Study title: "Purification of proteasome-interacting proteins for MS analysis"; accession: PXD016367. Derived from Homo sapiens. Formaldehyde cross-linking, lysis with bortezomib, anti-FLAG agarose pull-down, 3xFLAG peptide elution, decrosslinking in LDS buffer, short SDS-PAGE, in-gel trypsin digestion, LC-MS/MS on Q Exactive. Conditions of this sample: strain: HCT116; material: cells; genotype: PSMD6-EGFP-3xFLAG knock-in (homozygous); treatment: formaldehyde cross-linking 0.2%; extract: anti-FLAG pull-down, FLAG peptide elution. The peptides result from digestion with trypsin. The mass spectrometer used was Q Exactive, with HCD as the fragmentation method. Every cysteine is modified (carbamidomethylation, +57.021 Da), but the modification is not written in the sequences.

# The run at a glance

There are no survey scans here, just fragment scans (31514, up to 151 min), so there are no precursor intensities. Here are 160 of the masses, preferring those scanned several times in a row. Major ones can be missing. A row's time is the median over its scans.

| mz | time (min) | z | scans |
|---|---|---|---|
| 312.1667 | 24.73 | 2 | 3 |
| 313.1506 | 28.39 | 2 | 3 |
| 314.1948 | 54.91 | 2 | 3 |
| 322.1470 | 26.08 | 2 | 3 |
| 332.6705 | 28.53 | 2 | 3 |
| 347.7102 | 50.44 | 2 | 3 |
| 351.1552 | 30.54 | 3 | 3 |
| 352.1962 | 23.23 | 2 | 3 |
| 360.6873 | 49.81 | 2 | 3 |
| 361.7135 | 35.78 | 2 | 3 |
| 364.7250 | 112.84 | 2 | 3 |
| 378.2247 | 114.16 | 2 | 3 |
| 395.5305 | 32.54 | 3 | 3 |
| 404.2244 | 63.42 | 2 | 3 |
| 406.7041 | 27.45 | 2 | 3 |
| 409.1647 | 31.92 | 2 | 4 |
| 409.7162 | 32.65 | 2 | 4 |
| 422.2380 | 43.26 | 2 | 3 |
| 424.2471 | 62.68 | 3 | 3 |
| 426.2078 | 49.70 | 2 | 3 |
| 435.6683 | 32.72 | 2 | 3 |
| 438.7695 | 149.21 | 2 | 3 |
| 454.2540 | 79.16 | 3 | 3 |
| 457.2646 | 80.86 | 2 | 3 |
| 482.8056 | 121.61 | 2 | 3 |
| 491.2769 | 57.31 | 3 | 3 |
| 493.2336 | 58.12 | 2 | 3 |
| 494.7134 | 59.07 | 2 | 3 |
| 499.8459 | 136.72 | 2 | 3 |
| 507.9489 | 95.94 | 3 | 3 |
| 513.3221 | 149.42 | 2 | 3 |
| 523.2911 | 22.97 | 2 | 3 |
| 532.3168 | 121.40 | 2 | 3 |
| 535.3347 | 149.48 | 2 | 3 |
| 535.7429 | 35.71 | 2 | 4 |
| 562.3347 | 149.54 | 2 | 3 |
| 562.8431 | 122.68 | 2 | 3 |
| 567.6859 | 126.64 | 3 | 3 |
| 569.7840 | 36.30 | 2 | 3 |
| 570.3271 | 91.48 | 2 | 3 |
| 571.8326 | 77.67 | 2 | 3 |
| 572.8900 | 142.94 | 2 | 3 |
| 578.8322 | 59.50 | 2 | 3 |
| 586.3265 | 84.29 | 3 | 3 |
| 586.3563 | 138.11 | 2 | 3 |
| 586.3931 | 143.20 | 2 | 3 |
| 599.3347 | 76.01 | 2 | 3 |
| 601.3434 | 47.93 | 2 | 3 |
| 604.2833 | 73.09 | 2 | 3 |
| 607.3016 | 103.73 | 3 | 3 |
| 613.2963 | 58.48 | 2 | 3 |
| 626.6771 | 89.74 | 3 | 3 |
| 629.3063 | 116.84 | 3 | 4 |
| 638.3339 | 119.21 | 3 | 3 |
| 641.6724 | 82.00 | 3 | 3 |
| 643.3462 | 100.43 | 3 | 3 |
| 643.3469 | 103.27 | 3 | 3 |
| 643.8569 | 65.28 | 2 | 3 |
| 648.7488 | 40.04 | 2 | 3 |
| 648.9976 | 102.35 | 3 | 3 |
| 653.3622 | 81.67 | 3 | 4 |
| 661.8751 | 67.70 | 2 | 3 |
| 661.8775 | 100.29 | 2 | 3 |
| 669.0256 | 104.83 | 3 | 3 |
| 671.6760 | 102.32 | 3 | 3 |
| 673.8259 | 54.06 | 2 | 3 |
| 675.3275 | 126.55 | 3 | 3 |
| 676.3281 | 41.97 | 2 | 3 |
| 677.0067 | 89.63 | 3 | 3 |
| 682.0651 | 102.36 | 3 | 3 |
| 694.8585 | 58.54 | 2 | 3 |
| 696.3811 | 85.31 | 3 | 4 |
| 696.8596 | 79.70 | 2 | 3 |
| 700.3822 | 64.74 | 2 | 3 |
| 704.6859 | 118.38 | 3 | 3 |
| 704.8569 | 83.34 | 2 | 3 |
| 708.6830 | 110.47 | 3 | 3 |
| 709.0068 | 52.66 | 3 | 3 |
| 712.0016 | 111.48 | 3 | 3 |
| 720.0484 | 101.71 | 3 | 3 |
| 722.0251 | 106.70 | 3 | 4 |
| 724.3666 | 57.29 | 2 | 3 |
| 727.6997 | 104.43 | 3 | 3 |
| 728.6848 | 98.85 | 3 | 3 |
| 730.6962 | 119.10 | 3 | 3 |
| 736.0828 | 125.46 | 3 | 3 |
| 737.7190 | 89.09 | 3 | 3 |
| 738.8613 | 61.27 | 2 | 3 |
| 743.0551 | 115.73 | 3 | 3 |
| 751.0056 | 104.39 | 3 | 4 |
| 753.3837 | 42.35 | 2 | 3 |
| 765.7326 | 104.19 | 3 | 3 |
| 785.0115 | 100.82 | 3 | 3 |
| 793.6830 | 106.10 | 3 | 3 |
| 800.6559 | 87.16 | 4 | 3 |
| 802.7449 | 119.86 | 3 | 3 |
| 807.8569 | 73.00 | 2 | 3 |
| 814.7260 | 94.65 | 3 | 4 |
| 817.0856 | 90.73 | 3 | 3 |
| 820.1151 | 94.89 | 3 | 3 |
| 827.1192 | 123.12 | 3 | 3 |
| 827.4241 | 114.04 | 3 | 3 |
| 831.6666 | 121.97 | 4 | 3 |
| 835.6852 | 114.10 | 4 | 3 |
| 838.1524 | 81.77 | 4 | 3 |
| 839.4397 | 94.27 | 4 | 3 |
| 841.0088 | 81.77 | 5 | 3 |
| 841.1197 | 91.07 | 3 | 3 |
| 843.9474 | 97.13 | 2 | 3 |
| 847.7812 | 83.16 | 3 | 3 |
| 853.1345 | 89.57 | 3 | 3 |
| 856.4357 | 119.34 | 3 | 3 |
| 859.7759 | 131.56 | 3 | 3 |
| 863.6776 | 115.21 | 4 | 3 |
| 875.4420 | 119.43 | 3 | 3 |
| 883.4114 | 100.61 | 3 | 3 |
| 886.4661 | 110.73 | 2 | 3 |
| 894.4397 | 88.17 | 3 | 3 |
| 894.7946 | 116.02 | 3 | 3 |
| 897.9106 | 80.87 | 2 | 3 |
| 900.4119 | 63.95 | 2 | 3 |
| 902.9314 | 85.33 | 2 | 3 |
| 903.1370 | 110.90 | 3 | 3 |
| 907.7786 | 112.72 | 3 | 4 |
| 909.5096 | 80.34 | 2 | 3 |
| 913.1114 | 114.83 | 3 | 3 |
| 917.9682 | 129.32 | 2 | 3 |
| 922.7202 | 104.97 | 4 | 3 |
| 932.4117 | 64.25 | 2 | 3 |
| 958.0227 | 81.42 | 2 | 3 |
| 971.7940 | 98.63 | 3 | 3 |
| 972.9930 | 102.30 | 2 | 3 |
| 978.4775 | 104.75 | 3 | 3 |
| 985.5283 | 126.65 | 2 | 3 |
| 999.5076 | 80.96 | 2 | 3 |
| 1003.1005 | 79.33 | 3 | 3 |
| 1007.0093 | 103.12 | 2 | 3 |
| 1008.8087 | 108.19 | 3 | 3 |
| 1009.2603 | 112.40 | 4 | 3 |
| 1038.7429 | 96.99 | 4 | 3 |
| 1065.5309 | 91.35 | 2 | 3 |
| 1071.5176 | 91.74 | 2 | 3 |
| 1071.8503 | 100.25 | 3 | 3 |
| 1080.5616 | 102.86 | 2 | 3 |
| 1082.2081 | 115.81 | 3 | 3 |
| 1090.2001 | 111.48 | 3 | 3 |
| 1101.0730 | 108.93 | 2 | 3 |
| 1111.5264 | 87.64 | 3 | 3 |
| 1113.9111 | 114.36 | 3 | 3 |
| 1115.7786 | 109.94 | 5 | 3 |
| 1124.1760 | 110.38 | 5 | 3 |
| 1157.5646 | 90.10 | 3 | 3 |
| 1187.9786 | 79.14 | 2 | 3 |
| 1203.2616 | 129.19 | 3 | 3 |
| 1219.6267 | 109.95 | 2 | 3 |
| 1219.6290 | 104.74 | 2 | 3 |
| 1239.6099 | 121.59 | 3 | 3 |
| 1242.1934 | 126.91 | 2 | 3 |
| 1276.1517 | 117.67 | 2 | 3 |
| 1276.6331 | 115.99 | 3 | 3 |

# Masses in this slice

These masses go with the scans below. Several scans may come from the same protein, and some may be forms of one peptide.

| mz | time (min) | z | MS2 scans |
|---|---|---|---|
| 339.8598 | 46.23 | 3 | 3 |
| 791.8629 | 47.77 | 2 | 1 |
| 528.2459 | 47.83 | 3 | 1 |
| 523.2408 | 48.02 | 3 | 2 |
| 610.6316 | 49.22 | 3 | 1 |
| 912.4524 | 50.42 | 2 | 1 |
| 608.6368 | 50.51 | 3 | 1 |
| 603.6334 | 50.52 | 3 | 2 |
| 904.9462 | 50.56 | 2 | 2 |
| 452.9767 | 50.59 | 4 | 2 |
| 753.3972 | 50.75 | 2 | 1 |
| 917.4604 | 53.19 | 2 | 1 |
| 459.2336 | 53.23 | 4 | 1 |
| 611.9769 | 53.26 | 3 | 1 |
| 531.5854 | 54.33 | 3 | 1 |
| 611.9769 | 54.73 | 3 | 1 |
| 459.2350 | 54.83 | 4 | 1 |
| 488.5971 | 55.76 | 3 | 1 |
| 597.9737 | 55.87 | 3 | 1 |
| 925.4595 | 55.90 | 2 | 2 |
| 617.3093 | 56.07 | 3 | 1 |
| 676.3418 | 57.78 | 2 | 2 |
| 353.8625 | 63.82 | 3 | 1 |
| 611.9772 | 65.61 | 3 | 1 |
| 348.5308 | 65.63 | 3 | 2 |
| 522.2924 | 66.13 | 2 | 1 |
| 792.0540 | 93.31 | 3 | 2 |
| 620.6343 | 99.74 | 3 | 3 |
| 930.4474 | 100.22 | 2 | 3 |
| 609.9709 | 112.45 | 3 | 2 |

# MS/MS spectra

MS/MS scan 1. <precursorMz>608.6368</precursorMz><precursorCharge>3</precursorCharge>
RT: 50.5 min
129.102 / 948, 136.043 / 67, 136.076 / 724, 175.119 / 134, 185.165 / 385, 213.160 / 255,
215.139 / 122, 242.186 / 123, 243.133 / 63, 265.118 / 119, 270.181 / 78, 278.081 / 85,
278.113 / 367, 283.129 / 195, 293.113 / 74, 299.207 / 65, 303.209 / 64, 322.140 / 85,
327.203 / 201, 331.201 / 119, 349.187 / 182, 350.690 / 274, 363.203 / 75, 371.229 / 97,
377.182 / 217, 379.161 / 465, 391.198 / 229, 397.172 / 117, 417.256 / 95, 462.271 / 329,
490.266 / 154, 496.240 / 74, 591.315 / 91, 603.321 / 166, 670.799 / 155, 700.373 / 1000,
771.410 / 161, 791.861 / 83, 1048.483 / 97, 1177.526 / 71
Ion assignments:
175.119 y1 +R
417.256 y3 +NK
603.321 y5 +GE
700.373 y6 +P
350.690 y6++
771.410 y7 +A
1048.483 y9 +NM(diox)
1177.526 y10 +E
670.799 y11++ +Y
791.861 y13++ +EI
242.186 b2 +LK
371.229 b3 +E
136.076 Imm-Y
Suggested sequence: LKEIYENM(diox)APGENKR
How sure: 90%
Source protein: 26S proteasome non-ATPase regulatory subunit 2 (PSMD2, Q13200)

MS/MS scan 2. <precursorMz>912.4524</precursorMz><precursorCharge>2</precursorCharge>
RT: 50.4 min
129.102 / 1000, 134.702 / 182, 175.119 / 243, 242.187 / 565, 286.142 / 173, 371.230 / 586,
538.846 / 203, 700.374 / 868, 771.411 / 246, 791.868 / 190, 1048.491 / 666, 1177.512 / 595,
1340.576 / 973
Same neutral mass as scan 1, at another charge and at about the same time. Recurring here: scan 1's b2, b3, y1, y6, y7, y9, y10 and y13++.
Ion assignments:
175.119 y1 +R
700.374 y6
771.411 y7 +A
1048.491 y9 +NM(diox)
1177.512 y10 +E
1340.576 y11 +Y
791.868 y13++ +EI
242.187 b2 +LK
371.230 b3 +E
Suggested sequence: LKEIYENM(diox)APGENKR
How sure: 85%
Source protein: 26S proteasome non-ATPase regulatory subunit 2 (PSMD2, Q13200)

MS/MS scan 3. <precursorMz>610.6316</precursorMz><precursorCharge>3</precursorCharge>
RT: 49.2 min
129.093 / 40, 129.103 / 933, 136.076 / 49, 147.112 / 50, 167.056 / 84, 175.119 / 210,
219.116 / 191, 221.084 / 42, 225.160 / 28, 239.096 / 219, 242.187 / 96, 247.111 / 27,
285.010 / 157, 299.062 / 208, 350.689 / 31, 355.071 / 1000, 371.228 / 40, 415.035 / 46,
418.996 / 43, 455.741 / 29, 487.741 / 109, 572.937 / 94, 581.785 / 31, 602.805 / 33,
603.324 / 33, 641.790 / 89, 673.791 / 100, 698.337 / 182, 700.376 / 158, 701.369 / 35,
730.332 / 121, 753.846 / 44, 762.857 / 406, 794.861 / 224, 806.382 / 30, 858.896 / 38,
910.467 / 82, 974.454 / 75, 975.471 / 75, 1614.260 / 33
Against scan 2, this peptide measures about 5.98 Da heavier. Recurring here: scan 2's b2, b3, y1 and y6. Moved by the same mass, divided by the ion's charge: scan 2's y13++ to 794.861.
Ion assignments:
175.119 y1 +R
603.324 y5
700.376 y6 +P
350.689 y6++
673.791 y11++
730.332 y12++ +I
794.861 y13++ +E
858.896 y14++ +K
572.937 y14+++
242.187 b2 +LK
371.228 b3 +E
641.790 y11-CH4SO++
698.337 y12-CH4SO++
762.857 y13-CH4SO++
225.160 b2-NH3
136.076 Imm-Y
Suggested sequence: LKEIYENM(ox)APGENKR with a sodium ion in place of a proton (+21.982 Da) (unlocalised)
How sure: 90%
Source protein: 26S proteasome non-ATPase regulatory subunit 2 (PSMD2, Q13200)

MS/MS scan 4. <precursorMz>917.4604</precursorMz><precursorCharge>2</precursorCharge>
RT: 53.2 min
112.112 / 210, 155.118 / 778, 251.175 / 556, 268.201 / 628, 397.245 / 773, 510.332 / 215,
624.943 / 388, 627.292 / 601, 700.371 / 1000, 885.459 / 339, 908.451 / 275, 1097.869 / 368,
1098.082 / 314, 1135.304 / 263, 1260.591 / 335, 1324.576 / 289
Ion assignments:
700.371 y6
1324.576 y11
268.201 b2 +(+26)-LK
397.245 b3 +E
510.332 b4 +I
1260.591 y11-CH4SO
251.175 b2-NH3
112.112 a1
885.459 p-CH4SO++
908.451 p-H2O++
Suggested sequence: (+26)-LKEIYENM(ox)APGENKR
How sure: 35%
Source protein: 26S proteasome non-ATPase regulatory subunit 2 (PSMD2, Q13200), if the peptide is right

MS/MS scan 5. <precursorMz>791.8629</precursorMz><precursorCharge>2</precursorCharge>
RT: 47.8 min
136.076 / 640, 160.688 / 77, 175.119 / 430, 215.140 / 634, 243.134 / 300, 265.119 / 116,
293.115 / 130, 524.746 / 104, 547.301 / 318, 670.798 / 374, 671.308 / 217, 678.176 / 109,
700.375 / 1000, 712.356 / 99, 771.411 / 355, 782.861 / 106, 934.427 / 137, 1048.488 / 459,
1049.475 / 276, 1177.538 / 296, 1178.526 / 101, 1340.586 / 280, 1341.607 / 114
Against scan 1, the neutral mass is about 241.18 Da lighter. Shared peaks include that scan's y1, y6, y7, y9, y10 and y11++.
Ion assignments:
175.119 y1 +R
700.375 y6
771.411 y7 +A
1048.488 y9 +NM(diox)
524.746 y9++
1177.538 y10 +E
1340.586 y11 +Y
670.798 y11++
243.134 b2 +EI
215.140 a2
782.861 p-H2O++
265.119 internal-YE-CO
293.115 internal-YE
136.076 Imm-Y
Suggested sequence: EIYENM(diox)APGENKR
How sure: 90%
Source protein: 26S proteasome non-ATPase regulatory subunit 2 (PSMD2, Q13200)

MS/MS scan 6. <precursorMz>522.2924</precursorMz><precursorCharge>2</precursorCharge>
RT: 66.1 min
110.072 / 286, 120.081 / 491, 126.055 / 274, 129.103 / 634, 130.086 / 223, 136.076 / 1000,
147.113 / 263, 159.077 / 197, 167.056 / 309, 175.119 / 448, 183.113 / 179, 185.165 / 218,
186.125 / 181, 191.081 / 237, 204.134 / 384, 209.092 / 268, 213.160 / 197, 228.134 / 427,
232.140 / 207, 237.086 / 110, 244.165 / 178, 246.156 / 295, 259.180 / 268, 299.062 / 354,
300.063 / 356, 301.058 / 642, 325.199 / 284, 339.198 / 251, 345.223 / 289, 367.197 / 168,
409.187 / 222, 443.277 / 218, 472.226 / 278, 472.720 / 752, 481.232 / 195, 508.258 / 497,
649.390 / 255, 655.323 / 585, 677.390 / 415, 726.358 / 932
Ion assignments:
147.113 y1 +K
204.134 y2 +G
367.197 y3 +Y
443.277 b3 +(+26)-FLR
677.390 b5 +PH
339.198 b5++
129.103 y1-H2O
130.086 y1-NH3
186.125 y2-H2O
259.180 a2
649.390 a5
110.072 Imm-H
120.081 Imm-F
136.076 Imm-Y
Suggested sequence: (+26)-FLRPHYGK
How sure: 75%
Source protein: 26S proteasome non-ATPase regulatory subunit 2 (PSMD2, Q13200), if the peptide is right

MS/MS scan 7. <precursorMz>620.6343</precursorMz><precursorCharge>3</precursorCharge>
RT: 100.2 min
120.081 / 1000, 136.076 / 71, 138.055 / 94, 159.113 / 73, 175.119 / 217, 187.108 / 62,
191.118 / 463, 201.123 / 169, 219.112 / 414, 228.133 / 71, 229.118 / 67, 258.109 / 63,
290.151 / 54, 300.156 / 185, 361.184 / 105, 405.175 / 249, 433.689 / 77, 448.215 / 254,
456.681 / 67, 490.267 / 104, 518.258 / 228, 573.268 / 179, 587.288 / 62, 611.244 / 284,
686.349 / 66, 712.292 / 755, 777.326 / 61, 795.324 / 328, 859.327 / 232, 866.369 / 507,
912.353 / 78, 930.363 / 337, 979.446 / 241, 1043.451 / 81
Ion assignments:
175.119 y1 +R
361.184 y3 +GE
448.215 y4 +S
611.244 y5 +M(diox)
712.292 y6 +T
859.327 y7 +M(ox)
930.363 y8 +A
1043.451 y9 +L
219.112 b2 +FA
290.151 b3 +A
405.175 b4 +D
518.258 b5 +I
795.324 y7-CH4SO
866.369 y8-CH4SO
912.353 y8-H2O
456.681 y8-H2O++
979.446 y9-CH4SO
191.118 a2
490.267 a5
159.113 internal-SV-CO
187.108 internal-SV
201.123 internal-IS
229.118 internal-DI
258.109 internal-AAD
300.156 internal-ADI
120.081 Imm-F
Suggested sequence: FAADIISVLAM(ox)TM(diox)SGER
How sure: 90%
Source protein: 26S proteasome non-ATPase regulatory subunit 2 (PSMD2, Q13200)

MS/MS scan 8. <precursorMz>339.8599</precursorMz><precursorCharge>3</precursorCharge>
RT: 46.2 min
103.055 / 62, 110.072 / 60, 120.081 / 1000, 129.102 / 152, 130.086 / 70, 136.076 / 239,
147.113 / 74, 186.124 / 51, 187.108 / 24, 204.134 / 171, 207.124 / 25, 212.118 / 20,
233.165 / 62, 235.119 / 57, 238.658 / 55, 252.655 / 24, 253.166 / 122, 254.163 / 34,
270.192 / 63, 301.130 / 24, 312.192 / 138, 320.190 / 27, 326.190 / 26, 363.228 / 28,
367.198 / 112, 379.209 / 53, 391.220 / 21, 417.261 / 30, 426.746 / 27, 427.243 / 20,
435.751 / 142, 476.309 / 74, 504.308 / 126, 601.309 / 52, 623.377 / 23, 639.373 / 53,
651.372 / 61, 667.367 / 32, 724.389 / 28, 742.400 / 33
Ion assignments:
147.113 y1 +K
204.134 y2 +G
367.198 y3 +Y
601.309 y5 +PH
379.209 y6++ +R
435.751 y7++ +L
417.261 b3 +FLR
651.372 b5 +PH
326.190 b5++
129.102 y1-H2O
130.086 y1-NH3
186.124 y2-H2O
187.108 y2-NH3
233.165 a2
623.377 a5
207.124 internal-PH-CO
235.119 internal-PH
254.163 internal-RP
270.192 internal-LR
301.130 internal-HY
391.220 internal-RPH
110.072 Imm-H
120.081 Imm-F
136.076 Imm-Y
Suggested sequence: FLRPHYGK
How sure: 99%
Source protein: 26S proteasome non-ATPase regulatory subunit 2 (PSMD2, Q13200)

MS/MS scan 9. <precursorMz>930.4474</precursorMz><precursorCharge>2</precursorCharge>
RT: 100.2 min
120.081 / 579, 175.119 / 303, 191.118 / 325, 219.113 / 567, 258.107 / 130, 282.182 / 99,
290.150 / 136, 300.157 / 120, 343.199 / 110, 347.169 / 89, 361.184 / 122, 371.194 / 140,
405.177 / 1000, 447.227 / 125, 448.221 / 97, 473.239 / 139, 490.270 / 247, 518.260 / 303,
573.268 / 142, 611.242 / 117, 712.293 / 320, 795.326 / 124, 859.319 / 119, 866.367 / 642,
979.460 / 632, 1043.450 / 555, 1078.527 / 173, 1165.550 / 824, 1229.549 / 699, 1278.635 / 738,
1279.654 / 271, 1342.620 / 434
Same neutral mass as scan 7, at another charge and at about the same time. Recurring here: that scan's b3, b4, b5, y1, y3, y5, y6 and y9.
Ion assignments:
175.119 y1 +R
361.184 y3 +GE
611.242 y5 +M(diox)S
712.293 y6 +T
1043.450 y9 +LAM(ox)
1229.549 y11 +SV
1342.620 y12 +I
219.113 b2 +FA
290.150 b3 +A
405.177 b4 +D
518.260 b5 +I
795.326 y7-CH4SO
866.367 y8-CH4SO
1165.550 y11-CH4SO
1278.635 y12-CH4SO
191.118 a2
258.107 internal-AAD
300.157 internal-ADI
371.194 internal-AADI
120.081 Imm-F
Suggested sequence: FAADIISVLAM(ox)TM(diox)SGER
How sure: 90%
Source protein: 26S proteasome non-ATPase regulatory subunit 2 (PSMD2, Q13200)

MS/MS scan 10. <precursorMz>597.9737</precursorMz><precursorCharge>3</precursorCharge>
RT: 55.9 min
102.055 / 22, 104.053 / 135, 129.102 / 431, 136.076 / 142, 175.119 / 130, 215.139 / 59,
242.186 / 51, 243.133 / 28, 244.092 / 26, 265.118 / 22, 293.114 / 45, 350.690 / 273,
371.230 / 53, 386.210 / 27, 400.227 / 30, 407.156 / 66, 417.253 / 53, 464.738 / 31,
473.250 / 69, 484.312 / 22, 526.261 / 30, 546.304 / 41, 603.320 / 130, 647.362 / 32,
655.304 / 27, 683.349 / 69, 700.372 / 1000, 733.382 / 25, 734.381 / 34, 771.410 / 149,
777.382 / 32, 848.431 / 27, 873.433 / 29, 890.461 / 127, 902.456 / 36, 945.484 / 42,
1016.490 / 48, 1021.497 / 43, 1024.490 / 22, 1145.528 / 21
Relative to scan 1, the neutral mass is about 31.99 Da lighter. Shared peaks include that scan's b2, b3, y1, y3, y5, y6, y6++ and y7. Moved by the same mass: scan 1's y9 to 1016.490, y10 to 1145.528.
Ion assignments:
175.119 y1 +R
417.253 y3 +NK
546.304 y4 +E
603.320 y5 +G
700.372 y6 +P
350.690 y6++
771.410 y7 +A
386.210 y7++
902.456 y8 +M
1016.490 y9 +N
1145.528 y10 +E
242.186 b2 +LK
371.230 b3 +E
484.312 b4 +I
890.461 b7 +YEN
1021.497 b8 +M
400.227 y3-NH3
683.349 y6-NH3
873.433 b7-NH3
215.139 internal-EI-CO
243.133 internal-EI
244.092 internal-EN
265.118 internal-YE-CO
293.114 internal-YE
407.156 internal-YEN
526.261 internal-PGENK
102.055 Imm-E
104.053 Imm-M
136.076 Imm-Y
Suggested sequence: LKEIYENMAPGENKR
How sure: 98%
Source protein: 26S proteasome non-ATPase regulatory subunit 2 (PSMD2, Q13200)

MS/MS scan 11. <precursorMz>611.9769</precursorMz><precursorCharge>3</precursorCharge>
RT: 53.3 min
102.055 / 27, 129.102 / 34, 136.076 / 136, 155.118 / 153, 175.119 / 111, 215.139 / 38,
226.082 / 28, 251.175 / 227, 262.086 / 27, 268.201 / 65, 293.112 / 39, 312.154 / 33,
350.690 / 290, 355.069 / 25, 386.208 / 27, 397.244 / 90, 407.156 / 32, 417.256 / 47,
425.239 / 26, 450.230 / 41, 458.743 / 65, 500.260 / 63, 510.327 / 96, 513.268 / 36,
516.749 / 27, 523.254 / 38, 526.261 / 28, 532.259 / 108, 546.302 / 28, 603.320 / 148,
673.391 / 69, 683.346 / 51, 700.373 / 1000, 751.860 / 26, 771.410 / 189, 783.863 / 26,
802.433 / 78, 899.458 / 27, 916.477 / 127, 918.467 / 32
Relative to scan 3, the neutral mass is about 4.04 Da heavier. The peaks in common include scan 3's y1, y5, y6 and y6++.
Ion assignments:
175.119 y1 +R
417.256 y3 +NK
546.302 y4 +E
603.320 y5 +G
700.373 y6 +P
350.690 y6++
771.410 y7 +A
386.208 y7++
516.749 y9++ +NM(ox)
783.863 y13++
268.201 b2 +(+26)-LK
397.244 b3 +E
510.327 b4 +I
673.391 b5 +Y
802.433 b6 +E
916.477 b7 +N
458.743 b7++
532.259 b8++ +M(ox)
683.346 y6-NH3
751.860 y13-CH4SO++
251.175 b2-NH3
899.458 b7-NH3
450.230 b7-NH3++
523.254 b8-H2O++
262.086 internal-NM(ox)
293.112 internal-YE
407.156 internal-YEN
526.261 internal-PGENK
102.055 Imm-E
136.076 Imm-Y
Suggested sequence: (+26)-LKEIYENM(ox)APGENKR
How sure: 85%
Source protein: 26S proteasome non-ATPase regulatory subunit 2 (PSMD2, Q13200)

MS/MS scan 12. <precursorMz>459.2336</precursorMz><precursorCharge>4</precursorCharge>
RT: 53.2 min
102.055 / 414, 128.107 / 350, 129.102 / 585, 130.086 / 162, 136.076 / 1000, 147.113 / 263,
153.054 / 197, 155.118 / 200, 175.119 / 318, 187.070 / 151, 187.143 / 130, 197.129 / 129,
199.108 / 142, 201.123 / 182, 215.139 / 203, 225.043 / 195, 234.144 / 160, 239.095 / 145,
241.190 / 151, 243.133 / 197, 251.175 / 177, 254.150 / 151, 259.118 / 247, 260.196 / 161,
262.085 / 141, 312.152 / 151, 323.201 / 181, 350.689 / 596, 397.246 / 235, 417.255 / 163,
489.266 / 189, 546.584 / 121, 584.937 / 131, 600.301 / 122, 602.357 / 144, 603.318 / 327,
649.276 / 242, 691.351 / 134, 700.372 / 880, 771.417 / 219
Ion assignments:
175.119 y1 +R
417.255 y3 +NK
603.318 y5 +GE
700.372 y6 +P
350.689 y6++
397.246 b3 +(+26)-LKE
251.175 b2-NH3
102.055 Imm-E
136.076 Imm-Y
Suggested sequence: (+26)-LKEIYENM(ox)APGENKR
How sure: 40%
Source protein: 26S proteasome non-ATPase regulatory subunit 2 (PSMD2, Q13200), if the peptide is right

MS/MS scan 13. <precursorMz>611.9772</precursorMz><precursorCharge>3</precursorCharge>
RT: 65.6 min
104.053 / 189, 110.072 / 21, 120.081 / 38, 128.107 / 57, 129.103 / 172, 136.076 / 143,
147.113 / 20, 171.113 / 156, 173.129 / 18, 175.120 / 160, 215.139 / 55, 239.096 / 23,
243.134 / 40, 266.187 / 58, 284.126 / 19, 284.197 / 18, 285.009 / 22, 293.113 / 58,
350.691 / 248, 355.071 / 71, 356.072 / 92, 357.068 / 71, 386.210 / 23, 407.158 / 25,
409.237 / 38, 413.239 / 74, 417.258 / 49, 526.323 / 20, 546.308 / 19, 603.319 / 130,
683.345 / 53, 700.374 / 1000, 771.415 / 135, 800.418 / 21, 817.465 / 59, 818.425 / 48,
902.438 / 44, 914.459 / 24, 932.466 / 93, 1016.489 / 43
Relative to scan 10, the neutral mass is about 42.01 Da heavier. The peaks in common include that scan's y4, y5, y6, y6++, y7, y7++, y8 and y9. Moved by the same mass: that scan's b2 to 284.197, b3 to 413.239, b4 to 526.323, b7 to 932.466.
Ion assignments:
175.120 y1 +R
417.258 y3 +NK
546.308 y4 +E
603.319 y5 +G
700.374 y6 +P
350.691 y6++
771.415 y7 +A
386.210 y7++
902.438 y8 +M
1016.489 y9 +N
284.197 b2 +(ac)-LK
413.239 b3 +E
526.323 b4 +I
818.425 b6 +YE
932.466 b7 +N
683.345 y6-NH3
266.187 b2-H2O
800.418 b6-H2O
914.459 b7-H2O
128.107 a1
215.139 internal-EI-CO
243.134 internal-EI
284.126 internal-PGE
293.113 internal-YE
407.158 internal-YEN
104.053 Imm-M
136.076 Imm-Y
Suggested sequence: (ac)-LKEIYENMAPGENKR
How sure: 90%
Source protein: 26S proteasome non-ATPase regulatory subunit 2 (PSMD2, Q13200)

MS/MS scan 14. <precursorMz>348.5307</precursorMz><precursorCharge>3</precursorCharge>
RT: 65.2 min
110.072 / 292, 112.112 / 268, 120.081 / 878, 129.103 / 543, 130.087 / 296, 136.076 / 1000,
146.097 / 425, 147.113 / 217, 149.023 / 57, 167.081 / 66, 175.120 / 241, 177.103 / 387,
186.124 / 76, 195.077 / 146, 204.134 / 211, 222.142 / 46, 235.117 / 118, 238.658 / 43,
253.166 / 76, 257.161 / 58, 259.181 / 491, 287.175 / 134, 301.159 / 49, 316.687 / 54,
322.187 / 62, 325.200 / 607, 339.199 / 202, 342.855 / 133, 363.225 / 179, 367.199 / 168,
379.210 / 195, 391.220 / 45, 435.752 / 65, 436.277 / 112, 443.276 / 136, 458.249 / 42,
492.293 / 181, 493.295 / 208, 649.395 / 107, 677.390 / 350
Relative to scan 8, this peptide measures about 26.01 Da heavier. Recurring here: scan 8's y1, y2, y3, y6++ and y7++. Shifted by that mass, divided by the ion's charge: that scan's b3 to 443.276, b5 to 677.390, b5++ to 339.199.
Ion assignments:
147.113 y1 +K
204.134 y2 +G
367.199 y3 +Y
301.159 y5++ +PH
379.210 y6++ +R
435.752 y7++ +L
287.175 b2 +(+26)-FL
443.276 b3 +R
222.142 b3++
677.390 b5 +PH
339.199 b5++
129.103 y1-H2O
130.087 y1-NH3
186.124 y2-H2O
146.097 a1
259.181 a2
649.395 a5
342.855 p-NH3+++
235.117 internal-PH
391.220 internal-RPH
110.072 Imm-H
120.081 Imm-F
136.076 Imm-Y
Suggested sequence: (+26)-FLRPHYGK
How sure: 85%
Source protein: 26S proteasome non-ATPase regulatory subunit 2 (PSMD2, Q13200)

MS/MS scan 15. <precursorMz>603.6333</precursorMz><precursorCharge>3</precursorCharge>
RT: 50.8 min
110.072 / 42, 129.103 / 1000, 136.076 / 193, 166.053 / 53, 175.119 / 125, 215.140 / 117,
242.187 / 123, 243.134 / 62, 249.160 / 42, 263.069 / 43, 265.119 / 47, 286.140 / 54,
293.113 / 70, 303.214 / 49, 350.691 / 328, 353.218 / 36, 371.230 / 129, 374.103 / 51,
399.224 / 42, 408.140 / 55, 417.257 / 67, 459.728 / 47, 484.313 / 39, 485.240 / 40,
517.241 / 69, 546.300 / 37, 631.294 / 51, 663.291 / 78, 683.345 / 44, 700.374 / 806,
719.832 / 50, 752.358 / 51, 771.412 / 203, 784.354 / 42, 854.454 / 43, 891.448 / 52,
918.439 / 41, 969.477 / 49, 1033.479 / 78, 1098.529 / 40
Relative to scan 10, the neutral mass is about 16.98 Da heavier. The peaks in common include scan 10's b3, b4, y1, y3, y4, y6, y6++ and y7. Moved by the same mass: scan 10's y9 to 1033.479.
Ion assignments:
175.119 y1 +R
303.214 y2 +K
417.257 y3 +N
546.300 y4 +E
700.374 y6 +PG
350.691 y6++
771.412 y7 +A
918.439 y8 +M(ox)
459.728 y8++
1033.479 y9 +N(deam)
517.241 y9++
663.291 y11++ +YE
719.832 y12++ +I
784.354 y13++ +E
242.187 b2 +LK
371.230 b3 +E
484.313 b4 +I
891.448 b7 +YEN(deam)
683.345 y6-NH3
854.454 y8-CH4SO
969.477 y9-CH4SO
485.240 y9-CH4SO++
631.294 y11-CH4SO++
752.358 y13-CH4SO++
353.218 b3-H2O
215.140 internal-EI-CO
243.134 internal-EI
263.069 internal-N(deam)M(ox)
265.119 internal-YE-CO
293.113 internal-YE
408.140 internal-YEN(deam)
136.076 Imm-Y
Suggested sequence: LKEIYEN(deam)M(ox)APGENKR
How sure: 99%
Source protein: 26S proteasome non-ATPase regulatory subunit 2 (PSMD2, Q13200)

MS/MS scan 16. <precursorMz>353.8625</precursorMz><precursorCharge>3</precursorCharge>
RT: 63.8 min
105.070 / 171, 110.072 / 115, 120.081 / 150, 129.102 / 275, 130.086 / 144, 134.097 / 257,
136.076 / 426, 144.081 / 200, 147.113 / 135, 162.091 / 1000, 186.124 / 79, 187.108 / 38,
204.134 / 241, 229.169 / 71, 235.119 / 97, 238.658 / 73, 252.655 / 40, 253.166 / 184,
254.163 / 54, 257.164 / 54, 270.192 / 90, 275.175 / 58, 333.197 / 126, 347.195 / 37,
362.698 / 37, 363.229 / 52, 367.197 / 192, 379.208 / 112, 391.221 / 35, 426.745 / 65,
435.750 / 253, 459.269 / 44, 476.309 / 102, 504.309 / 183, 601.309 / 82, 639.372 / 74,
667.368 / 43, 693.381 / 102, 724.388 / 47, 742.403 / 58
Relative to scan 8, this peptide measures about 42.01 Da heavier. The peaks in common include scan 8's y1, y2, y3, y5, y6++ and y7++. Shifted by that mass, divided by the ion's charge: that scan's b3 to 459.269, b5 to 693.381, b5++ to 347.195.
Ion assignments:
147.113 y1 +K
204.134 y2 +G
367.197 y3 +Y
601.309 y5 +PH
379.208 y6++ +R
435.750 y7++ +L
459.269 b3 +(ac)-FLR
693.381 b5 +PH
347.195 b5++
129.102 y1-H2O
130.086 y1-NH3
186.124 y2-H2O
187.108 y2-NH3
162.091 a1
275.175 a2
235.119 internal-PH
254.163 internal-RP
270.192 internal-LR
391.221 internal-RPH
110.072 Imm-H
120.081 Imm-F
136.076 Imm-Y
Suggested sequence: (ac)-FLRPHYGK
How sure: 85%
Source protein: 26S proteasome non-ATPase regulatory subunit 2 (PSMD2, Q13200)

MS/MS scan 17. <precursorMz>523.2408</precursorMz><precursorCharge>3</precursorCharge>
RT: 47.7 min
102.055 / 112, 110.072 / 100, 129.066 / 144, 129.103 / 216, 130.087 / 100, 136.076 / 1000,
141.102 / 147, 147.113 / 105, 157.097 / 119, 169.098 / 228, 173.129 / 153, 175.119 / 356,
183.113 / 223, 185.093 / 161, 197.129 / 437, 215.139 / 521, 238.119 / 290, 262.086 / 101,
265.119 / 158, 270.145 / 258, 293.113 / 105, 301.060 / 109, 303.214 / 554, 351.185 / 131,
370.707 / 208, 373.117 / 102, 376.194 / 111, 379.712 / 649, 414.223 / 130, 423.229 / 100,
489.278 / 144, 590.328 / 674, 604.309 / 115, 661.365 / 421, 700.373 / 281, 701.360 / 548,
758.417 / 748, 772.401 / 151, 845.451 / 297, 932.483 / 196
Ion assignments:
175.119 y1 +R
303.214 y2 +K
604.309 y5 +GEN(deam)
701.360 y6 +P
351.185 y6++
772.401 y7 +A
102.055 a1
215.139 a2
136.076 Imm-Y
Suggested sequence: EIYENM(ox)APGEN(deam)KR
How sure: 75%
Source protein: 26S proteasome non-ATPase regulatory subunit 2 (PSMD2, Q13200), if the peptide is right

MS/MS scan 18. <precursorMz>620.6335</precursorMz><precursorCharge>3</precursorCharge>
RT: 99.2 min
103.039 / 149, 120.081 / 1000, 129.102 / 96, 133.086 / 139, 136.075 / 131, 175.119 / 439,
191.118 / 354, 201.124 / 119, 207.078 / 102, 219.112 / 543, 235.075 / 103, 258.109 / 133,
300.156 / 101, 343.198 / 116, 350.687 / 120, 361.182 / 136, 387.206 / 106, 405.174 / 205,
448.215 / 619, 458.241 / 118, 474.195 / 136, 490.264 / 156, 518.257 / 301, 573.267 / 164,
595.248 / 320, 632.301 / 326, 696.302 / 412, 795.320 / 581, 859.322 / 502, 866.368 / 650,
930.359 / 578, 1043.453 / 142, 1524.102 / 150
The same neutral mass as scan 9, at another charge. A modification may sit on another residue here, which would move the fragments between the two sites. Shared peaks include that scan's b2, b4, b5, y1, y3 and y9.
Ion assignments:
175.119 y1 +R
361.182 y3 +GE
448.215 y4 +S
595.248 y5 +M(ox)
696.302 y6 +T
859.322 y7 +M(diox)
930.359 y8 +A
1043.453 y9 +L
219.112 b2 +FA
405.174 b4 +AD
518.257 b5 +I
632.301 y6-CH4SO
866.368 y8-CH4SO
191.118 a2
490.264 a5
201.124 internal-IS
207.078 internal-AM(diox)-CO
235.075 internal-AM(diox)
258.109 internal-AAD
300.156 internal-ADI
120.081 Imm-F
Suggested sequence: FAADIISVLAM(diox)TM(ox)SGER
How sure: 90%
Source protein: 26S proteasome non-ATPase regulatory subunit 2 (PSMD2, Q13200)

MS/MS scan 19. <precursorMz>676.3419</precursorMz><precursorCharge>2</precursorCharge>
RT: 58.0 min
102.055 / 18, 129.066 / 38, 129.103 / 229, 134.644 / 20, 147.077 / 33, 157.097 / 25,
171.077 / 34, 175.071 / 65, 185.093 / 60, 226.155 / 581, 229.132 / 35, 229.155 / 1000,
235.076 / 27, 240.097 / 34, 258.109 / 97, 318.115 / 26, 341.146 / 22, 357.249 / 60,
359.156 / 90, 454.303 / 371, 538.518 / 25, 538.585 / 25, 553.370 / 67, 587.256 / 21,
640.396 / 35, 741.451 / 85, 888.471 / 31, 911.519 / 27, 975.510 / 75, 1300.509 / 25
Ion assignments:
229.155 y2 +PL
357.249 y3 +K
454.303 y4 +P
553.370 y5 +V
640.396 y6 +S
741.451 y7 +T
975.510 y9 +SM(ox)
175.071 b2 +SS
911.519 y9-CH4SO
258.109 b3-H2O
359.156 b4-H2O
147.077 a2
226.155 internal-PK
235.076 internal-SM(ox)
Suggested sequence: SSTTSM(ox)TSVPKPL
How sure: 99%
Source protein: 26S proteasome non-ATPase regulatory subunit 2 (PSMD2, Q13200)

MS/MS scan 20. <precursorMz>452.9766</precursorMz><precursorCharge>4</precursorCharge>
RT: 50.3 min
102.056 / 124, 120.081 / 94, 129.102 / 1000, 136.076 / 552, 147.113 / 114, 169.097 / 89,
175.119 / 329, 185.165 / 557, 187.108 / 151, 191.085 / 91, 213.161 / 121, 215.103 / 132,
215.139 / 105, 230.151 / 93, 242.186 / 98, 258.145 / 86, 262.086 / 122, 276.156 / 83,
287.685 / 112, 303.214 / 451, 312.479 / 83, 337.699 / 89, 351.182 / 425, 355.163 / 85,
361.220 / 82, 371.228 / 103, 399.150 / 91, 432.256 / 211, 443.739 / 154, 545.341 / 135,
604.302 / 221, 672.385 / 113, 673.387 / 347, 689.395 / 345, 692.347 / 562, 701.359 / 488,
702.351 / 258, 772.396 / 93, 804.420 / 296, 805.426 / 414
The same neutral mass as scan 15, at another charge and at about the same time. A modification may sit on another residue here, which would move the fragments between the two sites. Recurring here: that scan's b2, b3, y1 and y2.
Ion assignments:
175.119 y1 +R
303.214 y2 +K
604.302 y5 +GEN(deam)
701.359 y6 +P
351.182 y6++
772.396 y7 +A
242.186 b2 +LK
371.228 b3 +E
355.163 internal-APGE
399.150 internal-PGEN(deam)
102.056 Imm-E
136.076 Imm-Y
Suggested sequence: LKEIYENM(ox)APGEN(deam)KR
How sure: 98%
Source protein: 26S proteasome non-ATPase regulatory subunit 2 (PSMD2, Q13200)

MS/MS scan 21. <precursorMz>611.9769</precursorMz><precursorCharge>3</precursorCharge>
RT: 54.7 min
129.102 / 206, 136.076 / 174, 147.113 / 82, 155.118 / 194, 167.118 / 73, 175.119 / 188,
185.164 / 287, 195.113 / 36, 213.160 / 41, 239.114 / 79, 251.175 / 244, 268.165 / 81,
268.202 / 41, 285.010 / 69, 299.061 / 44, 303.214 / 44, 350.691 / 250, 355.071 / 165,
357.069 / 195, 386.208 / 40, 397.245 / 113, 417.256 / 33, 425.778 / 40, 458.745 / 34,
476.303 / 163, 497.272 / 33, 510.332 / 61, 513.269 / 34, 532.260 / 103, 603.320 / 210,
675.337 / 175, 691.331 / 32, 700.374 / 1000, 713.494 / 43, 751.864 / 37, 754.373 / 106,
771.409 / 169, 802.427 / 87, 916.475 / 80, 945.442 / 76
Same precursor as scan 11. Recurring here: scan 11's b8++, y1, y3, y5, y6, y6++, y7 and y7++.
Ion assignments:
175.119 y1 +R
303.214 y2 +K
417.256 y3 +N
603.320 y5 +GE
700.374 y6 +P
350.691 y6++
771.409 y7 +A
386.208 y7++
268.202 b2 +(+26)-LK
397.245 b3 +E
510.332 b4 +I
802.427 b6 +YE
916.475 b7 +N
458.745 b7++
532.260 b8++ +M(ox)
251.175 b2-NH3
136.076 Imm-Y
Suggested sequence: (+26)-LKEIYENM(ox)APGENKR
How sure: 85%
Source protein: 26S proteasome non-ATPase regulatory subunit 2 (PSMD2, Q13200)

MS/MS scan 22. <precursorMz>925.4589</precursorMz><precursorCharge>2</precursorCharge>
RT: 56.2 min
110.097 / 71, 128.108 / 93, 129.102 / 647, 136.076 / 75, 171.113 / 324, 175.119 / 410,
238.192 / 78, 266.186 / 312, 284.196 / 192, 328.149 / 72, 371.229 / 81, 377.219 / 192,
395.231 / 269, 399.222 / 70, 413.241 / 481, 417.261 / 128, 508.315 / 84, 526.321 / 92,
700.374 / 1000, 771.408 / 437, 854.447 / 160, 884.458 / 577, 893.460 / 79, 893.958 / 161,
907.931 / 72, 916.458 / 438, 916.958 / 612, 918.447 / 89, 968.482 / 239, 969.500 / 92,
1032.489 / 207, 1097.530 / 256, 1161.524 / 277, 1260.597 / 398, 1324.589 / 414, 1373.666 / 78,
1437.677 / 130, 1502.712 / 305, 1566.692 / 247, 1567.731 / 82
Compared with scan 13, this peptide measures about 15.99 Da heavier. Shared peaks include that scan's b2, b3, b4, y1, y3, y6 and y7. Shifted by that mass: that scan's y8 to 918.447, y9 to 1032.489.
Ion assignments:
175.119 y1 +R
417.261 y3 +NK
700.374 y6 +PGE
771.408 y7 +A
918.447 y8 +M(ox)
1032.489 y9 +N
1161.524 y10 +E
1324.589 y11 +Y
1437.677 y12 +I
284.196 b2 +(ac)-LK
413.241 b3 +E
526.321 b4 +I
854.447 y8-CH4SO
1097.530 y10-CH4SO
1260.597 y11-CH4SO
1502.712 y13-CH4SO
266.186 b2-H2O
395.231 b3-H2O
508.315 b4-H2O
128.108 a1
893.460 p-CH4SO++
916.458 p-H2O++
916.958 p-NH3++
371.229 internal-KEI
136.076 Imm-Y
893.958 p-CH4SO++ 13C
Suggested sequence: (ac)-LKEIYENM(ox)APGENKR
How sure: 85%
Source protein: 26S proteasome non-ATPase regulatory subunit 2 (PSMD2, Q13200)

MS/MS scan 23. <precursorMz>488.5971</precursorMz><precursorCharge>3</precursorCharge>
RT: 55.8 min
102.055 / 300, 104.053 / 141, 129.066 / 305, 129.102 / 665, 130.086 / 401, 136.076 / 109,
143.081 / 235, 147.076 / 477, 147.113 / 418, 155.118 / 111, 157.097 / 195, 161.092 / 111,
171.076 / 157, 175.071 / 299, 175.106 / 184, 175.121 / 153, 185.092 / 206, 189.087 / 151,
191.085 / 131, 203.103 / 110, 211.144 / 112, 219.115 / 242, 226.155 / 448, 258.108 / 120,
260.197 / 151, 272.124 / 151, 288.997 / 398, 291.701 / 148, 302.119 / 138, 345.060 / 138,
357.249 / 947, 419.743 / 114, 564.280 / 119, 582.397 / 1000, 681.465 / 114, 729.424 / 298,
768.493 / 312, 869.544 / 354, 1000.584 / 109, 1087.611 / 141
Ion assignments:
147.113 y1 +K
260.197 y2 +L
357.249 y3 +P
582.397 y5 +PK
291.701 y5++
681.465 y6 +V
768.493 y7 +S
869.544 y8 +T
1000.584 y9 +M
1087.611 y10 +S
175.071 b2 +SS
129.102 y1-H2O
130.086 y1-NH3
258.108 b3-H2O
147.076 a2
161.092 internal-ST-CO
171.076 internal-ST-H2O
175.106 internal-TT-CO
185.092 internal-TT-H2O
189.087 internal-ST
203.103 internal-TT
211.144 internal-PL
226.155 internal-PK
104.053 Imm-M
Suggested sequence: SSTTSMTSVPKPLK
How sure: 99%
Source protein: 26S proteasome non-ATPase regulatory subunit 2 (PSMD2, Q13200)

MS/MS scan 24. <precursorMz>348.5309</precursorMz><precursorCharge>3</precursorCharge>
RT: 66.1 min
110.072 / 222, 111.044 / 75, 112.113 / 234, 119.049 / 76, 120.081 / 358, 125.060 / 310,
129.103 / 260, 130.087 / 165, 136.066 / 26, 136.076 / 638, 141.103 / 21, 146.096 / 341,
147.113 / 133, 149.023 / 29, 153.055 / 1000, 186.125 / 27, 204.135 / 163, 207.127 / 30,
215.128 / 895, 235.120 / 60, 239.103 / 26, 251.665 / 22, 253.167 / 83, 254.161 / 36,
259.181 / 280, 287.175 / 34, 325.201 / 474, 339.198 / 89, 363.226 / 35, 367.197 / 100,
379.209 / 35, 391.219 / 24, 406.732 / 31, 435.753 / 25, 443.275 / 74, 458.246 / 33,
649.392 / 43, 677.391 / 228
Same precursor as scan 14. Recurring here: that scan's b3, b5, b5++, y1, y2, y3, y6++ and y7++.
Ion assignments:
147.113 y1 +K
204.135 y2 +G
367.197 y3 +Y
379.209 y6++ +RPH
435.753 y7++ +L
287.175 b2 +(+26)-FL
443.275 b3 +R
677.391 b5 +PH
339.198 b5++
129.103 y1-H2O
130.087 y1-NH3
186.125 y2-H2O
146.096 a1
259.181 a2
649.392 a5
235.120 internal-PH
254.161 internal-RP
391.219 internal-RPH
110.072 Imm-H
120.081 Imm-F
136.076 Imm-Y
Suggested sequence: (+26)-FLRPHYGK
How sure: 85%
Source protein: 26S proteasome non-ATPase regulatory subunit 2 (PSMD2, Q13200)

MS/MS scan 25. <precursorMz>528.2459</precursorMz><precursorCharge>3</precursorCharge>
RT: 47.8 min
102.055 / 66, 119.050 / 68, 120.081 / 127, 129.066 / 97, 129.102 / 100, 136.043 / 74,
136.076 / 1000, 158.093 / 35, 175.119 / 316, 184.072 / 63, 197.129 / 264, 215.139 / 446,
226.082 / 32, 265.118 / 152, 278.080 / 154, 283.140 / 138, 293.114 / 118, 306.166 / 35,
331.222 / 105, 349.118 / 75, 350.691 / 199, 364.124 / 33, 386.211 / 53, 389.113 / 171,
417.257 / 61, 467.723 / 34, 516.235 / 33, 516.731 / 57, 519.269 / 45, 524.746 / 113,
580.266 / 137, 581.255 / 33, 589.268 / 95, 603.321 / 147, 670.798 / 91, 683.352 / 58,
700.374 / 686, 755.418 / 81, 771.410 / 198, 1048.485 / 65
The same neutral mass as scan 5, in a different charge state and at about the same time. Shared peaks include that scan's y1, y6, y7, y9, y9++ and y11++.
Ion assignments:
175.119 y1 +R
417.257 y3 +NK
603.321 y5 +GE
700.374 y6 +P
350.691 y6++
771.410 y7 +A
386.211 y7++
467.723 y8++ +M(diox)
1048.485 y9 +N
524.746 y9++
589.268 y10++ +E
670.798 y11++ +Y
158.093 y1-NH3
683.352 y6-NH3
516.235 y9-NH3++
580.266 y10-H2O++
102.055 a1
215.139 a2
265.118 internal-YE-CO
278.080 internal-NM(diox)
293.114 internal-YE
349.118 internal-NM(diox)A
136.076 Imm-Y
Suggested sequence: EIYENM(diox)APGENKR
How sure: 90%
Source protein: 26S proteasome non-ATPase regulatory subunit 2 (PSMD2, Q13200)

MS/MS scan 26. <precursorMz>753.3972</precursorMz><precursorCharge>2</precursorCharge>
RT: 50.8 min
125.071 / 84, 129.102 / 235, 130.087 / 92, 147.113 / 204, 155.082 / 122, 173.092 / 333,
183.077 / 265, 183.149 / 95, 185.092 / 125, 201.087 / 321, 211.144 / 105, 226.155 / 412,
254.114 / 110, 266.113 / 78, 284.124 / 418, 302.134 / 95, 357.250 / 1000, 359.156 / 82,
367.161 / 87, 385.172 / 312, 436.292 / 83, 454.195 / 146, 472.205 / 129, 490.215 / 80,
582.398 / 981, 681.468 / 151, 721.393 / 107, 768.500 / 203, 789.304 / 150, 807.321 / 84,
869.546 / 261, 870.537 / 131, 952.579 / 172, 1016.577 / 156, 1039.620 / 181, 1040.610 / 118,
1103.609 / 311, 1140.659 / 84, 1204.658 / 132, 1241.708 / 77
Compared with scan 23, this peptide measures about 42.01 Da heavier. The peaks in common include that scan's y1, y3, y5, y6, y7 and y8.
Ion assignments:
147.113 y1 +K
357.250 y3 +PL
582.398 y5 +PK
681.468 y6 +V
768.500 y7 +S
869.546 y8 +T
1016.577 y9 +M(ox)
1103.609 y10 +S
1204.658 y11 +T
201.087 b2 +(+26)-SS
302.134 b3 +T
490.215 b5 +TS
129.102 y1-H2O
130.087 y1-NH3
952.579 y9-CH4SO
1039.620 y10-CH4SO
1140.659 y11-CH4SO
1241.708 y12-CH4SO
183.077 b2-H2O
284.124 b3-H2O
385.172 b4-H2O
472.205 b5-H2O
807.321 b8-H2O
173.092 a2
183.149 internal-PL-CO
211.144 internal-PL
226.155 internal-PK
436.292 internal-PKPL
Suggested sequence: (+26)-SSTTSM(ox)TSVPKPLK
How sure: 90%
Source protein: 26S proteasome non-ATPase regulatory subunit 2 (PSMD2, Q13200)

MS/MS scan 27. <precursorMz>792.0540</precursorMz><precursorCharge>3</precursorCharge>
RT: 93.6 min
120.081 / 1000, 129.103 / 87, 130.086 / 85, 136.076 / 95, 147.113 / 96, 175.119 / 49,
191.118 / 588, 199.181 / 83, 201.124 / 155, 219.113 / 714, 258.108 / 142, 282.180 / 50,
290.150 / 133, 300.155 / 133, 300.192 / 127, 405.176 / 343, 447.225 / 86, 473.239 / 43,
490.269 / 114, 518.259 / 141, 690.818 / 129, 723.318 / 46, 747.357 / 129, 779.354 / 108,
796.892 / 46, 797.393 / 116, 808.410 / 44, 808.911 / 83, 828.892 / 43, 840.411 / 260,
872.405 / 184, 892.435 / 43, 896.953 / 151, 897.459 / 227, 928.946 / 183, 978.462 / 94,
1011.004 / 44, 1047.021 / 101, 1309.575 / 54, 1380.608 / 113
Against scan 7, the neutral mass is about 514.26 Da heavier. Shared peaks include scan 7's b2, b3, b4 and b5.
Ion assignments:
147.113 y1 +K
978.462 y8
779.354 y13++
828.892 y14++ +V
872.405 y15++ +S
928.946 y16++ +I
219.113 b2 +FA
290.150 b3 +A
405.176 b4 +D
518.259 b5 +I
129.103 y1-H2O
130.086 y1-NH3
747.357 y13-CH4SO++
796.892 y14-CH4SO++
840.411 y15-CH4SO++
896.953 y16-CH4SO++
191.118 a2
201.124 internal-IS
258.108 internal-AAD
282.180 internal-ISV-H2O
300.155 internal-ADI
300.192 internal-ISV
120.081 Imm-F
897.459 y16-CH4SO++ 13C
Suggested sequence: FAADIISVLAM(ox)TM(ox)SGERECLK
How sure: 90%
Source protein: 26S proteasome non-ATPase regulatory subunit 2 (PSMD2, Q13200)

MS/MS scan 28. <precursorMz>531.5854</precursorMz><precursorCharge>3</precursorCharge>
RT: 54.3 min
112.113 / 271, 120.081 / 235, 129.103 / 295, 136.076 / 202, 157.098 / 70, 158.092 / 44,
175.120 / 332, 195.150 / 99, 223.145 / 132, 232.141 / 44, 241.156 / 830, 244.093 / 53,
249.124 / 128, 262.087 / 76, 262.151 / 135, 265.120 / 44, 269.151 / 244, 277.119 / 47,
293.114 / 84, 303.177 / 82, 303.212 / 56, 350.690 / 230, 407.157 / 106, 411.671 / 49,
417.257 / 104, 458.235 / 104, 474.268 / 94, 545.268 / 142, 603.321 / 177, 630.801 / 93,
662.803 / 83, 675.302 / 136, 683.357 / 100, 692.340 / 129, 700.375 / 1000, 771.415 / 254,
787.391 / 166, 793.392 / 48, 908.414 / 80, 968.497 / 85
Relative to scan 11, this peptide measures about 241.17 Da lighter. Recurring here: that scan's y1, y3, y5, y6, y6++ and y7. Shifted by that mass: scan 11's b4 to 269.151 (b2 here), b7 to 675.302 (b5 here).
Ion assignments:
175.120 y1 +R
303.212 y2 +K
417.257 y3 +N
603.321 y5 +GE
700.375 y6 +P
350.690 y6++
771.415 y7 +A
662.803 y11++
269.151 b2 +(+26)-EI
675.302 b5 +YEN
158.092 y1-NH3
683.357 y6-NH3
968.497 y9-CH4SO
630.801 y11-CH4SO++
241.156 a2
244.093 internal-EN
262.087 internal-NM(ox)
265.120 internal-YE-CO
293.114 internal-YE
407.157 internal-YEN
136.076 Imm-Y
Suggested sequence: (+26)-EIYENM(ox)APGENKR
How sure: 90%
Source protein: 26S proteasome non-ATPase regulatory subunit 2 (PSMD2, Q13200)

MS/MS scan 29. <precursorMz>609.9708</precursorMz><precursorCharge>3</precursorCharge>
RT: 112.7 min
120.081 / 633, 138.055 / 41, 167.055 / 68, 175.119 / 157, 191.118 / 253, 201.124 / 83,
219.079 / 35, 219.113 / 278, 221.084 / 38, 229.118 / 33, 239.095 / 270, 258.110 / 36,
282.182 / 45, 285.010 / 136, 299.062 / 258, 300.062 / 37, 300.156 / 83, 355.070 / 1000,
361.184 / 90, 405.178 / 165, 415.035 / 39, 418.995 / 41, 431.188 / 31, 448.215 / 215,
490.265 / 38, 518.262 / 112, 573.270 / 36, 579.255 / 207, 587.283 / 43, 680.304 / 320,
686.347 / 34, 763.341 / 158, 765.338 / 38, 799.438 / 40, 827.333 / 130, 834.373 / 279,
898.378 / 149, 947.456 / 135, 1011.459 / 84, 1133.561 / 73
Against scan 18, the neutral mass is about 31.99 Da lighter. The peaks in common include scan 18's b2, b4, b5, y1, y3 and y4. Shifted by that mass: that scan's y7 to 827.333, y8 to 898.378, y9 to 1011.459.
Ion assignments:
175.119 y1 +R
361.184 y3 +GE
448.215 y4 +S
579.255 y5 +M
680.304 y6 +T
827.333 y7 +M(ox)
898.378 y8 +A
1011.459 y9 +L
219.113 b2 +FA
405.178 b4 +AD
518.262 b5 +I
431.188 y4-NH3
763.341 y7-CH4SO
834.373 y8-CH4SO
947.456 y9-CH4SO
1133.561 y11-CH4SO
799.438 b8-H2O
191.118 a2
490.265 a5
201.124 internal-IS
219.079 internal-AM(ox)
229.118 internal-DI
258.110 internal-AAD
300.156 internal-ADI
120.081 Imm-F
Suggested sequence: FAADIISVLAM(ox)TMSGER
How sure: 99%
Source protein: 26S proteasome non-ATPase regulatory subunit 2 (PSMD2, Q13200)

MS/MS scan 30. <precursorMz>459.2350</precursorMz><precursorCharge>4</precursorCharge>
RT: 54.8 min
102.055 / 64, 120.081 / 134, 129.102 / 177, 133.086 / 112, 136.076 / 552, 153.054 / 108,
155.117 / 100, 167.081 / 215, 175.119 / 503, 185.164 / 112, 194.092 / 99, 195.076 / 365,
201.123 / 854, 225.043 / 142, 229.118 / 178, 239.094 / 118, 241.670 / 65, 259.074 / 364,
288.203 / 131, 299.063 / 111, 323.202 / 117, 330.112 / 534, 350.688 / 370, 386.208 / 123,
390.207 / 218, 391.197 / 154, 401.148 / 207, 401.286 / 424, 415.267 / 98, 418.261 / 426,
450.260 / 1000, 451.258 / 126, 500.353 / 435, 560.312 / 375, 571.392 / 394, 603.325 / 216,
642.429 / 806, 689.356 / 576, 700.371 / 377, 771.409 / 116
Ion assignments:
175.119 y1 +R
603.325 y5
700.371 y6 +P
350.688 y6++
771.409 y7 +A
386.208 y7++
102.055 Imm-E
136.076 Imm-Y
Suggested sequence: (+26)-LKEIYENM(ox)APGENKR
How sure: 35%
Source protein: 26S proteasome non-ATPase regulatory subunit 2 (PSMD2, Q13200), if the peptide is right

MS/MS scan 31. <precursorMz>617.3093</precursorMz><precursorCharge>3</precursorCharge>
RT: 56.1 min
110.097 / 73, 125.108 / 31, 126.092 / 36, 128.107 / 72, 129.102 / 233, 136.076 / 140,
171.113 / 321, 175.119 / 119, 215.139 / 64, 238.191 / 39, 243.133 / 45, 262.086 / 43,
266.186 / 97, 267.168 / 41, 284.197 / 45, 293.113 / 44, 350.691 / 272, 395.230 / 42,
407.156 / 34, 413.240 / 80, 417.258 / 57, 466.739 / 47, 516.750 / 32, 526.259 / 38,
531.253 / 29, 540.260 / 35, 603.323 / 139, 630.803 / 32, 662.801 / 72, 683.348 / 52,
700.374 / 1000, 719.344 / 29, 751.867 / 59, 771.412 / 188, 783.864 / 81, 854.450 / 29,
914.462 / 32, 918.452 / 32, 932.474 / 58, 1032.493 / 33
Same neutral mass as scan 22, in a different charge state and at about the same time. The peaks in common include scan 22's b2, b3, y1, y3, y6, y7, y8 and y9.
Ion assignments:
175.119 y1 +R
417.258 y3 +NK
603.323 y5 +GE
700.374 y6 +P
350.691 y6++
771.412 y7 +A
918.452 y8 +M(ox)
1032.493 y9 +N
516.750 y9++
662.801 y11++ +YE
719.344 y12++ +I
783.864 y13++ +E
284.197 b2 +(ac)-LK
413.240 b3 +E
932.474 b7
466.739 b7++
540.260 b8++ +M(ox)
683.348 y6-NH3
854.450 y8-CH4SO
630.803 y11-CH4SO++
751.867 y13-CH4SO++
266.186 b2-H2O
267.168 b2-NH3
395.230 b3-H2O
914.462 b7-H2O
531.253 b8-H2O++
128.107 a1
215.139 internal-EI-CO
243.133 internal-EI
262.086 internal-NM(ox)
293.113 internal-YE
407.156 internal-YEN
526.259 internal-PGENK
136.076 Imm-Y
Suggested sequence: (ac)-LKEIYENM(ox)APGENKR
How sure: 85%
Source protein: 26S proteasome non-ATPase regulatory subunit 2 (PSMD2, Q13200)

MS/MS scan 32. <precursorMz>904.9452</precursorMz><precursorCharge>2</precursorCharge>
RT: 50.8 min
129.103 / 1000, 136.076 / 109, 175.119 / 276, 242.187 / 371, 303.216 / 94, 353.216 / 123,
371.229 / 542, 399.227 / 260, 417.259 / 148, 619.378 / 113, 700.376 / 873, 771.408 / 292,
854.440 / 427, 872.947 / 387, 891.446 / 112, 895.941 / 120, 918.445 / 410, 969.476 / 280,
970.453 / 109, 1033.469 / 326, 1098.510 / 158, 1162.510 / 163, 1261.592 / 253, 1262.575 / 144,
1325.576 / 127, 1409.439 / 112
Same neutral mass as scan 20, at another charge and at about the same time. A modification may sit on another residue here, which would move the fragments between the two sites. Shared peaks include scan 20's b2, b3, y1 and y2.
Ion assignments:
175.119 y1 +R
303.216 y2 +K
417.259 y3 +N
700.376 y6 +PGE
771.408 y7 +A
918.445 y8 +M(ox)
1033.469 y9 +N(deam)
1162.510 y10 +E
1325.576 y11 +Y
242.187 b2 +LK
371.229 b3 +E
891.446 b7
969.476 y9-CH4SO
353.216 b3-H2O
872.947 p-CH4SO++
895.941 p-H2O++
136.076 Imm-Y
Suggested sequence: LKEIYEN(deam)M(ox)APGENKR
How sure: 99%
Source protein: 26S proteasome non-ATPase regulatory subunit 2 (PSMD2, Q13200)

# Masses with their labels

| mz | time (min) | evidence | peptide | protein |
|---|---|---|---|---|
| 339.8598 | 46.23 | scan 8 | FLRPHYGK | PSMD2 |
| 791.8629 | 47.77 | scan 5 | EIYENM(diox)APGENKR | PSMD2 |
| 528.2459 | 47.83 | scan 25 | EIYENM(diox)APGENKR | PSMD2 |
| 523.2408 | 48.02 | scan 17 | EIYENM(ox)APGEN(deam)KR (uncertain) | PSMD2, if the peptide is right |
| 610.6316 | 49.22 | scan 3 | LKEIYENM(ox)APGENKR, carrying a sodium ion in place of a proton (+21.982 Da) at an undetermined site | PSMD2 |
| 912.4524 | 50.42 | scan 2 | LKEIYENM(diox)APGENKR | PSMD2 |
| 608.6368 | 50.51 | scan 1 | LKEIYENM(diox)APGENKR | PSMD2 |
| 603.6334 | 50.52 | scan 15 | LKEIYEN(deam)M(ox)APGENKR | PSMD2 |
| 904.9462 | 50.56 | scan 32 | LKEIYEN(deam)M(ox)APGENKR | PSMD2 |
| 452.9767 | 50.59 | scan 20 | LKEIYENM(ox)APGEN(deam)KR | PSMD2 |
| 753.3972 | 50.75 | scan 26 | (+26)-SSTTSM(ox)TSVPKPLK | PSMD2 |
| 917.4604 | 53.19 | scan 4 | (+26)-LKEIYENM(ox)APGENKR (only a guess) | PSMD2, if the peptide is right |
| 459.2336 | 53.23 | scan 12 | (+26)-LKEIYENM(ox)APGENKR (only a guess) | PSMD2, if the peptide is right |
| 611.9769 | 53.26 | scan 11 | (+26)-LKEIYENM(ox)APGENKR | PSMD2 |
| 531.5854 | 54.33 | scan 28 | (+26)-EIYENM(ox)APGENKR | PSMD2 |
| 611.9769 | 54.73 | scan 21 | (+26)-LKEIYENM(ox)APGENKR | PSMD2 |
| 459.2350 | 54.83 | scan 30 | (+26)-LKEIYENM(ox)APGENKR (only a guess) | PSMD2, if the peptide is right |
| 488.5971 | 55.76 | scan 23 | SSTTSMTSVPKPLK | PSMD2 |
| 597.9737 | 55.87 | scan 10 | LKEIYENMAPGENKR | PSMD2 |
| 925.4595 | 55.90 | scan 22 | (ac)-LKEIYENM(ox)APGENKR | PSMD2 |
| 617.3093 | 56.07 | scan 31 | (ac)-LKEIYENM(ox)APGENKR | PSMD2 |
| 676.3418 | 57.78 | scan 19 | SSTTSM(ox)TSVPKPL | PSMD2 |
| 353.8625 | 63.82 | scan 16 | (ac)-FLRPHYGK | PSMD2 |
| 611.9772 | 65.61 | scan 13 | (ac)-LKEIYENMAPGENKR | PSMD2 |
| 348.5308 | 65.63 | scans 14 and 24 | (+26)-FLRPHYGK | PSMD2 |
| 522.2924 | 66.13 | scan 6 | (+26)-FLRPHYGK (uncertain) | PSMD2, if the peptide is right |
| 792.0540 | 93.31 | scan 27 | FAADIISVLAM(ox)TM(ox)SGERECLK | PSMD2 |
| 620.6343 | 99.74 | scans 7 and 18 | FAADIISVLAM(diox)TM(ox)SGER | PSMD2 |
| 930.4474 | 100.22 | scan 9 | FAADIISVLAM(ox)TM(diox)SGER | PSMD2 |
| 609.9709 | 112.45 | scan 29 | FAADIISVLAM(ox)TMSGER | PSMD2 |

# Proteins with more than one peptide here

- Scans 1, 2, 3, 5, 7, 8, 9, 10, 11, 13, 14, 15, 16, 18, 19, 20, 21, 22, 23, 24, 25, 26, 27, 28, 29, 31 and 32: 7 peptides of 26S proteasome non-ATPase regulatory subunit 2 (PSMD2, Q13200). These scans cover residues 84-141 of its 908 residues. Scans 4, 6, 12, 17 and 30 may belong here too.